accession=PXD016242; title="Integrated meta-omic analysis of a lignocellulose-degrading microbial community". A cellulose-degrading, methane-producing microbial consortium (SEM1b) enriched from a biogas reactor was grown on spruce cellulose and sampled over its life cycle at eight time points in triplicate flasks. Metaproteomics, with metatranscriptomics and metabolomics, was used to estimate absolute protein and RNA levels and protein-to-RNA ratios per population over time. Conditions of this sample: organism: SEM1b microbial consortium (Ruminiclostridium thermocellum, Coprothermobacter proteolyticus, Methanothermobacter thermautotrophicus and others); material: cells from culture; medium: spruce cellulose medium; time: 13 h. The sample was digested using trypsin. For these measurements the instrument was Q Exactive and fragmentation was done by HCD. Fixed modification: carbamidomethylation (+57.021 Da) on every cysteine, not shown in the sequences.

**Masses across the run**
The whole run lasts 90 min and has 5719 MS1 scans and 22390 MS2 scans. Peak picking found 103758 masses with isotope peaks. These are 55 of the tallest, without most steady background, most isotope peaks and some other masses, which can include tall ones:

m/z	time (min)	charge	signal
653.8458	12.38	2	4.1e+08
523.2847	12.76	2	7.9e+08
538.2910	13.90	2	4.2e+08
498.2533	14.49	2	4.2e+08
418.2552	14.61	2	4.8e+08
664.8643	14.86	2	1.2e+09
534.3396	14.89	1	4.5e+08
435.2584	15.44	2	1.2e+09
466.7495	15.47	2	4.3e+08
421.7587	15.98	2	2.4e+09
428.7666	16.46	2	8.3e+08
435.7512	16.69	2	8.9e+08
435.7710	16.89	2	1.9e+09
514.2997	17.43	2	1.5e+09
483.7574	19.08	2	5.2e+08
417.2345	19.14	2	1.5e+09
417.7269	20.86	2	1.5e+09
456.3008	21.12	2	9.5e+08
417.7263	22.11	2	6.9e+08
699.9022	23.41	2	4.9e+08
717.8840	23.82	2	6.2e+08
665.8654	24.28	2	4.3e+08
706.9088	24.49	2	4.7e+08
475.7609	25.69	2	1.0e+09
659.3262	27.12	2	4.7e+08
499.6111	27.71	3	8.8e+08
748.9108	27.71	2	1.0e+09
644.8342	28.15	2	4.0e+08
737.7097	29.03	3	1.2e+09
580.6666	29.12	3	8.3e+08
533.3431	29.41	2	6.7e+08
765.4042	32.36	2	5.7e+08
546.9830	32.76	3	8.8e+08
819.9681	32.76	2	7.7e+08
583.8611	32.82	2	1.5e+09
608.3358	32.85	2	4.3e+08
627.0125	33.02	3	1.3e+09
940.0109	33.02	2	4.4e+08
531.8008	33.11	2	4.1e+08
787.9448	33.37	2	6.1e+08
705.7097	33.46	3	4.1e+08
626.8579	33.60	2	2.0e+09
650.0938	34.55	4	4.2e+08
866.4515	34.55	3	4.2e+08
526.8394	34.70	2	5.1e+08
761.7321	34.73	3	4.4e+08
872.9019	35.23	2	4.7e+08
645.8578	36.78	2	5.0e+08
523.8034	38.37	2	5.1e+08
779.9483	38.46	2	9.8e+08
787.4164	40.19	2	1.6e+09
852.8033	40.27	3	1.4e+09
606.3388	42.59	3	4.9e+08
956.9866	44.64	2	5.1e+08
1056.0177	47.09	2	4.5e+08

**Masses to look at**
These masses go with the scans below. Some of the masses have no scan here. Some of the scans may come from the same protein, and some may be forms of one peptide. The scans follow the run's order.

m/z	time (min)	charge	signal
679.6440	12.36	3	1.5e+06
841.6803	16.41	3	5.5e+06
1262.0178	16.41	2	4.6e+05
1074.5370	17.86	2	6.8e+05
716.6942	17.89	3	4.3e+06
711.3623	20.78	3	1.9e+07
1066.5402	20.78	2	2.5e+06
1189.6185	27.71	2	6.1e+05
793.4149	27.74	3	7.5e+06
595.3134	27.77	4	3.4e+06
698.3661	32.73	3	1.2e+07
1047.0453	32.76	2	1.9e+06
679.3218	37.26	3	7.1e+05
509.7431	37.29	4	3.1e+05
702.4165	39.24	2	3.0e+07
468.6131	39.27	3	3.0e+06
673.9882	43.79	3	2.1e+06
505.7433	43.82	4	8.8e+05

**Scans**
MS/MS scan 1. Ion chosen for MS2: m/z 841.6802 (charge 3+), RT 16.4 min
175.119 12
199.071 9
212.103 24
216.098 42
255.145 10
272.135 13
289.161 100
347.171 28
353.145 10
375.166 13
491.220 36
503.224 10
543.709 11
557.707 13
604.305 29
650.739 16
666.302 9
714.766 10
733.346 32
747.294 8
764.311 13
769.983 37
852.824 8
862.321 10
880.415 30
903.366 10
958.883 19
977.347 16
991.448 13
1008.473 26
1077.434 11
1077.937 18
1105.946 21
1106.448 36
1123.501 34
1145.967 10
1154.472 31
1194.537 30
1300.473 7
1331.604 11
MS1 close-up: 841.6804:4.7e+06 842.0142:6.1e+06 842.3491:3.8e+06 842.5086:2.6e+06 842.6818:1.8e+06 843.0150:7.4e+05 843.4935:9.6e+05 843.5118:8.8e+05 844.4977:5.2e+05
Best candidate: TNPGGYQEDDDHADQFEISDNR 99%
From: Biotin and thiamin synthesis associated (Cthe_0654, A3DD60, Acetivibrio thermocellus)
Assigned peaks:
| m/z | ion |
|---|---|
| 175.119 | y1 |
| 289.161 | y2 |
| 491.220 | y4 |
| 604.305 | y5 |
| 733.346 | y6 |
| 880.415 | y7 |
| 1008.473 | y8 |
| 1123.501 | y9 |
| 1194.537 | y10 |
| 1331.604 | y11 |
| 666.302 | y11++ |
| 903.366 | y15++ |
| 1077.434 | y18++ |
| 1105.946 | y19++ |
| 1154.472 | y20++ |
| 769.983 | y20+++ |
| 216.098 | b2 |
| 272.135 | y2-NH3 |
| 991.448 | y8-NH3 |
| 958.883 | y16-NH3++ |
| 1145.967 | y20-NH3++ |
| 199.071 | b2-NH3 |
| 353.145 | b4-NH3 |
| 212.103 | internal NP |
| 375.166 | internal PGGY |
| 503.224 | internal PGGYQ |
| 1077.937 | y18++ isotope |
| 1106.448 | y19++ isotope |

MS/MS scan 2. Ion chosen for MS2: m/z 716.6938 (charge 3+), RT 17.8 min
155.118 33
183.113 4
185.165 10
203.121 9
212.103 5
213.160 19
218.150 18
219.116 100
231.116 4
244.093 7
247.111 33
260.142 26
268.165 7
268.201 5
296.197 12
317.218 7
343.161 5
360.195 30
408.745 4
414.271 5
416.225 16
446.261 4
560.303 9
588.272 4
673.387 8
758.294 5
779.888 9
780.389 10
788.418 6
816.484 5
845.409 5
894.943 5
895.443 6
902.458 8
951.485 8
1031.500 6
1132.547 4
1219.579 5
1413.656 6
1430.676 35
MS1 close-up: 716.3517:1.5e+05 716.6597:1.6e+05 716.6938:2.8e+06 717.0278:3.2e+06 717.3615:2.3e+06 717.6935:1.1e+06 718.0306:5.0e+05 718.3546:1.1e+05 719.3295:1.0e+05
Best candidate: M(+15.99)VIVMKPNSTENDINEVAK 99%
From: Phospho-2-dehydro-3-deoxyheptonate aldolase (Cthe_1795, A3DGD7, Acetivibrio thermocellus)
Assigned peaks:
| m/z | ion |
|---|---|
| 218.150 | y2 |
| 317.218 | y3 |
| 446.261 | y4 |
| 560.303 | y5 |
| 673.387 | y6 |
| 788.418 | y7 |
| 902.458 | y8 |
| 1031.500 | y9 |
| 1132.547 | y10 |
| 1219.579 | y11 |
| 1430.676 | y13 |
| 779.888 | y14++ |
| 845.409 | y15++ |
| 894.943 | y16++ |
| 951.485 | y17++ |
| 247.111 | b2 |
| 360.195 | b3 |
| 1413.656 | y13-NH3 |
| 183.113 | b2-CH4SO |
| 296.197 | b3-CH4SO |
| 219.116 | a2 |
| 185.165 | internal VI-CO |
| 203.121 | internal VM-CO |
| 212.103 | internal PN |
| 213.160 | internal VI |
| 231.116 | internal VM |
| 244.093 | internal EN |
| 260.142 | internal MK |
| 343.161 | internal NDI |
| 780.389 | y14++ isotope |
| 895.443 | y16++ isotope |

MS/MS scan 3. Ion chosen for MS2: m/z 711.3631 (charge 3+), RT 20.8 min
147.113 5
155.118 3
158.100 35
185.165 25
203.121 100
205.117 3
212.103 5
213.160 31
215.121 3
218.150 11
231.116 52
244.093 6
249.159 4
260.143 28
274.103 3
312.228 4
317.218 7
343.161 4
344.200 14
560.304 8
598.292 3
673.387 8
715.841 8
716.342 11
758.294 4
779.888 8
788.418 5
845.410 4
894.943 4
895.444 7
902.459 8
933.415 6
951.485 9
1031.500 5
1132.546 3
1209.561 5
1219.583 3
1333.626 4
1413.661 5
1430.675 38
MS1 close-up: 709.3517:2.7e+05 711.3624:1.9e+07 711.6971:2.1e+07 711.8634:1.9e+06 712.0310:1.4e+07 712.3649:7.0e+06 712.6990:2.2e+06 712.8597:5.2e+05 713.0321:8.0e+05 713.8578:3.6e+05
Compared with scan 2, the neutral mass is about 15.99 Da lighter. The peaks in common include scan 2's y9, y10, y11, y13, y14++, y15++, y16++ and y17++. Moved by the same mass: that scan's b2 to 231.116, b3 to 344.200.
Best candidate: MVIVMKPNSTENDINEVAK 99%
From: Phospho-2-dehydro-3-deoxyheptonate aldolase (Cthe_1795, A3DGD7, Acetivibrio thermocellus)
Assigned peaks:
| m/z | ion |
|---|---|
| 147.113 | y1 |
| 218.150 | y2 |
| 317.218 | y3 |
| 560.304 | y5 |
| 673.387 | y6 |
| 788.418 | y7 |
| 902.459 | y8 |
| 1031.500 | y9 |
| 1132.546 | y10 |
| 1219.583 | y11 |
| 1333.626 | y12 |
| 1430.675 | y13 |
| 715.841 | y13++ |
| 779.888 | y14++ |
| 845.410 | y15++ |
| 894.943 | y16++ |
| 951.485 | y17++ |
| 231.116 | b2 |
| 344.200 | b3 |
| 215.121 | y4-NH3++ |
| 1413.661 | y13-NH3 |
| 203.121 | a2 |
| 185.165 | internal VI-CO |
| 212.103 | internal PN |
| 213.160 | internal VI |
| 244.093 | internal EN |
| 260.143 | internal MK |
| 312.228 | internal VIV |
| 343.161 | internal NDI |
| 716.342 | y13++ isotope |
| 895.444 | y16++ isotope |

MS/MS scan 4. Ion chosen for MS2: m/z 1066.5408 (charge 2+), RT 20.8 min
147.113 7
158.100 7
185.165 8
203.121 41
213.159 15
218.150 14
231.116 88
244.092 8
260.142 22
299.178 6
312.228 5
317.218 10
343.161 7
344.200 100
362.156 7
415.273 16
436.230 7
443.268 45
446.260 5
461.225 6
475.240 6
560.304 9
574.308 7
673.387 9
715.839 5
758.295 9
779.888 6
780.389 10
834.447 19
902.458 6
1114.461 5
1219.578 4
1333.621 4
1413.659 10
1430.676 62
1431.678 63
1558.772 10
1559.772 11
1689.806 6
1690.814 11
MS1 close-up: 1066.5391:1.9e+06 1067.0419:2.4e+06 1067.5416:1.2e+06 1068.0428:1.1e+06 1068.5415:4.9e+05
Same neutral mass as scan 3, at another charge and at about the same time. Recurring here: that scan's y5, y6, y8, y11, y12, y13, y13++ and y14++.
Best candidate: MVIVMKPNSTENDINEVAK 99%
From: Phospho-2-dehydro-3-deoxyheptonate aldolase (Cthe_1795, A3DGD7, Acetivibrio thermocellus)
Assigned peaks:
| m/z | ion |
|---|---|
| 147.113 | y1 |
| 218.150 | y2 |
| 317.218 | y3 |
| 446.260 | y4 |
| 560.304 | y5 |
| 673.387 | y6 |
| 902.458 | y8 |
| 1219.578 | y11 |
| 1333.621 | y12 |
| 1430.676 | y13 |
| 715.839 | y13++ |
| 1558.772 | y14 |
| 779.888 | y14++ |
| 1689.806 | y15 |
| 231.116 | b2 |
| 344.200 | b3 |
| 443.268 | b4 |
| 574.308 | b5 |
| 1413.659 | y13-NH3 |
| 203.121 | a2 |
| 415.273 | a4 |
| 185.165 | internal VI-CO |
| 213.159 | internal VI |
| 244.092 | internal EN |
| 260.142 | internal MK |
| 312.228 | internal VIV |
| 343.161 | internal NDI |
| 780.389 | y14++ isotope |
| 1431.678 | y13 isotope |
| 1559.772 | y14 isotope |
| 1690.814 | y15 isotope |

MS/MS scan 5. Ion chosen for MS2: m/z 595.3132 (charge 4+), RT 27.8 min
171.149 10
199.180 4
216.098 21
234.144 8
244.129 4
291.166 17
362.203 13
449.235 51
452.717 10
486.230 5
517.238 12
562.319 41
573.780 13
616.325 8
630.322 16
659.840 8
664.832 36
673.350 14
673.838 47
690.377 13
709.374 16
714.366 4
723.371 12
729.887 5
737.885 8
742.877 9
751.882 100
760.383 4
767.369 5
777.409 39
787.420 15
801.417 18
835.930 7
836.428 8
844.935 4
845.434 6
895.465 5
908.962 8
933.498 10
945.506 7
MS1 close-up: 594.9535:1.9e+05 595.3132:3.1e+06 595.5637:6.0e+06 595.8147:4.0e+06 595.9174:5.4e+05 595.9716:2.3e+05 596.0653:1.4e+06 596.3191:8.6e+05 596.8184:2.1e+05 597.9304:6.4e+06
Best candidate: ERAEFRDELLSVGVSQISAGSK 99%
From: Biotin and thiamin synthesis associated (Cthe_0654, A3DD60, Acetivibrio thermocellus)
Assigned peaks:
| m/z | ion |
|---|---|
| 234.144 | y2 |
| 291.166 | y3 |
| 362.203 | y4 |
| 449.235 | y5 |
| 562.319 | y6 |
| 690.377 | y7 |
| 777.409 | y8 |
| 933.498 | y10 |
| 486.230 | b4 |
| 452.717 | b7++ |
| 517.238 | b8++ |
| 573.780 | b9++ |
| 630.322 | b10++ |
| 673.838 | b11++ |
| 723.371 | b12++ |
| 751.882 | b13++ |
| 801.417 | b14++ |
| 844.935 | b15++ |
| 908.962 | b16++ |
| 673.350 | y7-NH3 |
| 760.383 | y8-NH3 |
| 664.832 | b11-H2O++ |
| 714.366 | b12-H2O++ |
| 742.877 | b13-H2O++ |
| 835.930 | b15-H2O++ |
| 216.098 | internal SQ |
| 244.129 | internal SVG |
| 836.428 | b15-H2O++ isotope |
| 845.434 | b15++ isotope |

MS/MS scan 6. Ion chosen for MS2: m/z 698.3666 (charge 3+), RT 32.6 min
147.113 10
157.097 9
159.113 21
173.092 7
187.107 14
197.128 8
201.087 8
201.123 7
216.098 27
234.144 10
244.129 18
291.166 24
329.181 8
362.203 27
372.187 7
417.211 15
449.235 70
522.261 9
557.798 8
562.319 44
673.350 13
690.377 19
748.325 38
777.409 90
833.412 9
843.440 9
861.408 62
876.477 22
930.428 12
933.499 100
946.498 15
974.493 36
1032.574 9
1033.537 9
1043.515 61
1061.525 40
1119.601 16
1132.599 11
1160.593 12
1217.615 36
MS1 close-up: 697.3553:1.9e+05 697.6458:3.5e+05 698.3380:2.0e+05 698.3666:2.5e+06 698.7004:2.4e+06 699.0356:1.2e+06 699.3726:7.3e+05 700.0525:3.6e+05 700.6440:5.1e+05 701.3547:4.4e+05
Compared with scan 5, this peptide measures about 285.15 Da lighter. The peaks in common include that scan's y2, y3, y4, y5, y6, y7, y8 and y10. Shifted by that mass: scan 5's b4 to 201.087 (b2 here).
Best candidate: AEFRDELLSVGVSQISAGSK 99%
From: Biotin and thiamin synthesis associated (Cthe_0654, A3DD60, Acetivibrio thermocellus)
Assigned peaks:
| m/z | ion |
|---|---|
| 147.113 | y1 |
| 234.144 | y2 |
| 291.166 | y3 |
| 362.203 | y4 |
| 449.235 | y5 |
| 562.319 | y6 |
| 690.377 | y7 |
| 777.409 | y8 |
| 876.477 | y9 |
| 933.499 | y10 |
| 1032.574 | y11 |
| 1119.601 | y12 |
| 201.087 | b2 |
| 748.325 | b6 |
| 861.408 | b7 |
| 974.493 | b8 |
| 1061.525 | b9 |
| 1160.593 | b10 |
| 1217.615 | b11 |
| 673.350 | y7-NH3 |
| 1043.515 | b9-H2O |
| 522.261 | b9-H2O++ |
| 173.092 | a2 |
| 833.412 | a7 |
| 946.498 | a8 |
| 1132.599 | a10 |
| 157.097 | internal VG |
| 159.113 | internal SV-CO |
| 187.107 | internal SV |
| 201.123 | internal LS |
| 216.098 | internal SQ |
| 244.129 | internal SVG |
| 329.181 | internal SQI |
| 372.187 | internal GVSQ |

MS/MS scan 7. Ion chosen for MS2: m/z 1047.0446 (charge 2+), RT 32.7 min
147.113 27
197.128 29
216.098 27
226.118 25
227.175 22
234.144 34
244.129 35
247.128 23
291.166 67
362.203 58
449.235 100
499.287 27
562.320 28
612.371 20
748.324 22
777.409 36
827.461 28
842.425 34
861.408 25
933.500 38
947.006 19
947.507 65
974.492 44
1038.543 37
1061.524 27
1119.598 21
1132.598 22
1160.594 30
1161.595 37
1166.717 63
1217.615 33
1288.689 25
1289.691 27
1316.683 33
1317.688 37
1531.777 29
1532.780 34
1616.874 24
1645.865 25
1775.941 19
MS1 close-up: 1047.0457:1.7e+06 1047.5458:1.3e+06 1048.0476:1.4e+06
Same neutral mass as scan 6, at another charge and at about the same time. Recurring here: that scan's y2, y3, y4, y5, y6, y8, y10 and y12.
Best candidate: AEFRDELLSVGVSQISAGSK 99%
From: Biotin and thiamin synthesis associated (Cthe_0654, A3DD60, Acetivibrio thermocellus)
Assigned peaks:
| m/z | ion |
|---|---|
| 147.113 | y1 |
| 234.144 | y2 |
| 291.166 | y3 |
| 362.203 | y4 |
| 449.235 | y5 |
| 562.320 | y6 |
| 777.409 | y8 |
| 933.500 | y10 |
| 1119.598 | y12 |
| 947.006 | y18++ |
| 748.324 | b6 |
| 861.408 | b7 |
| 974.492 | b8 |
| 1061.524 | b9 |
| 1160.594 | b10 |
| 1217.615 | b11 |
| 1316.683 | b12 |
| 1531.777 | b14 |
| 1132.598 | a10 |
| 1288.689 | a12 |
| 216.098 | internal SQ |
| 226.118 | internal SVG-H2O |
| 227.175 | internal LL |
| 244.129 | internal SVG |
| 1161.595 | b10 isotope |
| 1289.691 | a12 isotope |
| 1317.688 | b12 isotope |
| 1532.780 | b14 isotope |

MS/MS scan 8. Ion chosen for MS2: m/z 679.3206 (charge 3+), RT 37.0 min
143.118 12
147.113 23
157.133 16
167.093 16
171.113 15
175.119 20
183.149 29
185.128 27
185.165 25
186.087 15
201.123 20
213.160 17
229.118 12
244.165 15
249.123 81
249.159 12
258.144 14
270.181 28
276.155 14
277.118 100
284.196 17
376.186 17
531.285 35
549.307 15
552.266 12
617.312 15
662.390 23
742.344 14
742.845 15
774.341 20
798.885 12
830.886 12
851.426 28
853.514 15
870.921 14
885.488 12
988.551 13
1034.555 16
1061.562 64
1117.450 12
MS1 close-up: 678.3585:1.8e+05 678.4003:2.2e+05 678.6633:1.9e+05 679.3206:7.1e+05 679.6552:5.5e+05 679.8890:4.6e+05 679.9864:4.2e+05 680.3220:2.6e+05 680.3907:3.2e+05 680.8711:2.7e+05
Best candidate: FEVLGLLM(+15.99)HCMHFEEK 90%
From: Biotin and thiamin synthesis associated (Cthe_0654, A3DD60, Acetivibrio thermocellus)
Assigned peaks:
| m/z | ion |
|---|---|
| 147.113 | y1 |
| 276.155 | y2 |
| 552.266 | y4 |
| 1117.450 | y8 |
| 774.341 | y12++ |
| 830.886 | y13++ |
| 277.118 | b2 |
| 376.186 | b3 |
| 742.845 | b12++ |
| 258.144 | y2-H2O |
| 742.344 | y12-CH4SO++ |
| 798.885 | y13-CH4SO++ |
| 249.123 | a2 |
| 270.181 | internal VLG |
| 284.196 | internal LGL |

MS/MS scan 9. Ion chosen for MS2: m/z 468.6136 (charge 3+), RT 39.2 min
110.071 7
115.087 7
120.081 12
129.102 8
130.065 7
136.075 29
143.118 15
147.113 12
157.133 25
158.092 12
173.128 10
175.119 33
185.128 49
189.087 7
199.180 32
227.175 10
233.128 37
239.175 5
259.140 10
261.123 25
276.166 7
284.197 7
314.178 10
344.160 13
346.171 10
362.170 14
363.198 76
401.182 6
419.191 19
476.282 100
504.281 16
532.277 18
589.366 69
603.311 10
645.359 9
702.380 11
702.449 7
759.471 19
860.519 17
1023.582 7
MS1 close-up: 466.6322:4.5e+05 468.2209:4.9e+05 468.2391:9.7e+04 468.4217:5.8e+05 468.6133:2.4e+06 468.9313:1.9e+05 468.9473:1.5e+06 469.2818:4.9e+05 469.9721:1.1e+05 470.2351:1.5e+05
Best candidate: IAVPYTGIILSTR 99%
From: Biotin and thiamin synthesis associated (Cthe_0654, A3DD60, Acetivibrio thermocellus)
Assigned peaks:
| m/z | ion |
|---|---|
| 175.119 | y1 |
| 276.166 | y2 |
| 363.198 | y3 |
| 476.282 | y4 |
| 589.366 | y5 |
| 702.449 | y6 |
| 759.471 | y7 |
| 860.519 | y8 |
| 1023.582 | y9 |
| 185.128 | b2 |
| 284.197 | b3 |
| 645.359 | b6 |
| 702.380 | b7 |
| 158.092 | y1-NH3 |
| 259.140 | y2-NH3 |
| 346.171 | y3-NH3 |
| 157.133 | a2 |
| 189.087 | internal ST |
| 199.180 | internal II-CO |
| 227.175 | internal II |
| 233.128 | internal PY-CO |
| 261.123 | internal PY |
| 344.160 | internal PYT-H2O |
| 362.170 | internal PYT |
| 419.191 | internal PYTG |
| 532.277 | internal PYTGI |
| 136.075 | Y immonium |

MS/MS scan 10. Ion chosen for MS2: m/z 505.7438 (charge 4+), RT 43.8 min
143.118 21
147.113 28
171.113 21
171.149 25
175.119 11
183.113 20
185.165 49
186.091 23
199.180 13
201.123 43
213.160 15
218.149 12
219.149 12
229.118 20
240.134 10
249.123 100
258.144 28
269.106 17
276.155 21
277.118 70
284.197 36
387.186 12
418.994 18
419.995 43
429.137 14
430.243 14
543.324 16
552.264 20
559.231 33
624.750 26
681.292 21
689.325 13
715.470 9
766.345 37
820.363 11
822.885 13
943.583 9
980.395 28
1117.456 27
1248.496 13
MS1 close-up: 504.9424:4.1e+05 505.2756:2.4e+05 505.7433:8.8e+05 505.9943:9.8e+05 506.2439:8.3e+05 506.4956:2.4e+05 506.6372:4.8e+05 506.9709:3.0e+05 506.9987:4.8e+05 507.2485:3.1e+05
Against scan 8, the neutral mass is about 15.99 Da lighter. Recurring here: that scan's b2, y1, y2, y4 and y8. Shifted by that mass, divided by the ion's charge: scan 8's y12++ to 766.345, y13++ to 822.885.
Best candidate: FEVLGLLMHCMHFEEK 99%
From: Biotin and thiamin synthesis associated (Cthe_0654, A3DD60, Acetivibrio thermocellus)
Assigned peaks:
| m/z | ion |
|---|---|
| 147.113 | y1 |
| 276.155 | y2 |
| 552.264 | y4 |
| 689.325 | y5 |
| 820.363 | y6 |
| 980.395 | y7 |
| 1117.456 | y8 |
| 559.231 | y8++ |
| 1248.496 | y9 |
| 624.750 | y9++ |
| 681.292 | y10++ |
| 766.345 | y12++ |
| 822.885 | y13++ |
| 277.118 | b2 |
| 258.144 | y2-H2O |
| 387.186 | y3-H2O |
| 249.123 | a2 |
| 143.118 | internal LG-CO |
| 171.113 | internal LG |
| 185.165 | internal VL-CO |
| 201.123 | internal EV-CO |
| 213.160 | internal VL |
| 229.118 | internal EV |
| 269.106 | internal MH |
| 284.197 | internal LGL |
| 429.137 | internal MHC |

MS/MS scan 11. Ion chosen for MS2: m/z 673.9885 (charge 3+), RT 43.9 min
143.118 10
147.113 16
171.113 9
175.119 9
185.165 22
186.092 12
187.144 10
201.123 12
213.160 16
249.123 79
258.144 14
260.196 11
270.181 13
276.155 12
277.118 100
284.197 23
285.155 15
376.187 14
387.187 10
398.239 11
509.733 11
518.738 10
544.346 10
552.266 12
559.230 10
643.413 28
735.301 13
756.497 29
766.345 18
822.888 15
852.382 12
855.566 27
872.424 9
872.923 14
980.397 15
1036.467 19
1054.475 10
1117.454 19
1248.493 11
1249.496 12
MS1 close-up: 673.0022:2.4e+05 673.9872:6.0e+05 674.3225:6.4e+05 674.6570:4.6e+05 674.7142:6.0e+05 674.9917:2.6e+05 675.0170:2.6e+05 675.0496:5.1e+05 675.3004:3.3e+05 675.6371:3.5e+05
The same neutral mass as scan 10, in a different charge state and at about the same time. Shared peaks include scan 10's y2, y4, y7, y8, y8++, y9, y12++ and y13++.
Best candidate: FEVLGLLMHCMHFEEK 99%
From: Biotin and thiamin synthesis associated (Cthe_0654, A3DD60, Acetivibrio thermocellus)
Assigned peaks:
| m/z | ion |
|---|---|
| 147.113 | y1 |
| 276.155 | y2 |
| 552.266 | y4 |
| 980.397 | y7 |
| 1117.454 | y8 |
| 559.230 | y8++ |
| 1248.493 | y9 |
| 766.345 | y12++ |
| 822.888 | y13++ |
| 872.424 | y14++ |
| 277.118 | b2 |
| 376.187 | b3 |
| 258.144 | y2-H2O |
| 387.187 | y3-H2O |
| 249.123 | a2 |
| 143.118 | internal LG-CO |
| 171.113 | internal LG |
| 185.165 | internal VL-CO |
| 213.160 | internal VL |
| 270.181 | internal VLG |
| 284.197 | internal LGL |
| 872.923 | y14++ isotope |
| 1249.496 | y9 isotope |
Probably mixed in: ESGGHIGDVTTIVLVNAVLK, 3+, precursor 674.71. Ions: y2 260.196, y5 544.346, y6 643.413, y7 756.497, b9 852.382, y8 855.566, b11 1054.475

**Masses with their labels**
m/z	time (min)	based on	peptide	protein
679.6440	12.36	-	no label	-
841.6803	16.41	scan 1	TNPGGYQEDDDHADQFEISDNR	Biotin and thiamin synthesis associated (A3DD60)
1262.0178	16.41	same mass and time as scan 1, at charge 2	TNPGGYQEDDDHADQFEISDNR	Biotin and thiamin synthesis associated (A3DD60)
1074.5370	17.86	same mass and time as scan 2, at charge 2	M(+15.99)VIVMKPNSTENDINEVAK	Phospho-2-dehydro-3-deoxyheptonate aldolase (A3DGD7)
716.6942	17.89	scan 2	M(+15.99)VIVMKPNSTENDINEVAK	Phospho-2-dehydro-3-deoxyheptonate aldolase (A3DGD7)
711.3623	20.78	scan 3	MVIVMKPNSTENDINEVAK	Phospho-2-dehydro-3-deoxyheptonate aldolase (A3DGD7)
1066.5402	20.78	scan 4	MVIVMKPNSTENDINEVAK	Phospho-2-dehydro-3-deoxyheptonate aldolase (A3DGD7)
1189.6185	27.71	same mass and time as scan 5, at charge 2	ERAEFRDELLSVGVSQISAGSK	Biotin and thiamin synthesis associated (A3DD60)
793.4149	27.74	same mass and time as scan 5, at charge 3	ERAEFRDELLSVGVSQISAGSK	Biotin and thiamin synthesis associated (A3DD60)
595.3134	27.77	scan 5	ERAEFRDELLSVGVSQISAGSK	Biotin and thiamin synthesis associated (A3DD60)
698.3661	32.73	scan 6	AEFRDELLSVGVSQISAGSK	Biotin and thiamin synthesis associated (A3DD60)
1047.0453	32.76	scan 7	AEFRDELLSVGVSQISAGSK	Biotin and thiamin synthesis associated (A3DD60)
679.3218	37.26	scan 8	FEVLGLLM(+15.99)HCMHFEEK	Biotin and thiamin synthesis associated (A3DD60)
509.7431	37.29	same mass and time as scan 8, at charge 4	FEVLGLLM(+15.99)HCMHFEEK	Biotin and thiamin synthesis associated (A3DD60)
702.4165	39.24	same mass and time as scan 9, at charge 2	IAVPYTGIILSTR	Biotin and thiamin synthesis associated (A3DD60)
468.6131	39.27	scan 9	IAVPYTGIILSTR	Biotin and thiamin synthesis associated (A3DD60)
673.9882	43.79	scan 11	FEVLGLLMHCMHFEEK	Biotin and thiamin synthesis associated (A3DD60)
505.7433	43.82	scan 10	FEVLGLLMHCMHFEEK	Biotin and thiamin synthesis associated (A3DD60)

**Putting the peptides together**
- Scans 1, 5, 6, 7, 8, 9, 10 and 11: 5 peptides of Biotin and thiamin synthesis associated (Cthe_0654, A3DD60, Acetivibrio thermocellus). These scans cover residues 240-255 and 297-353 of its 458 residues.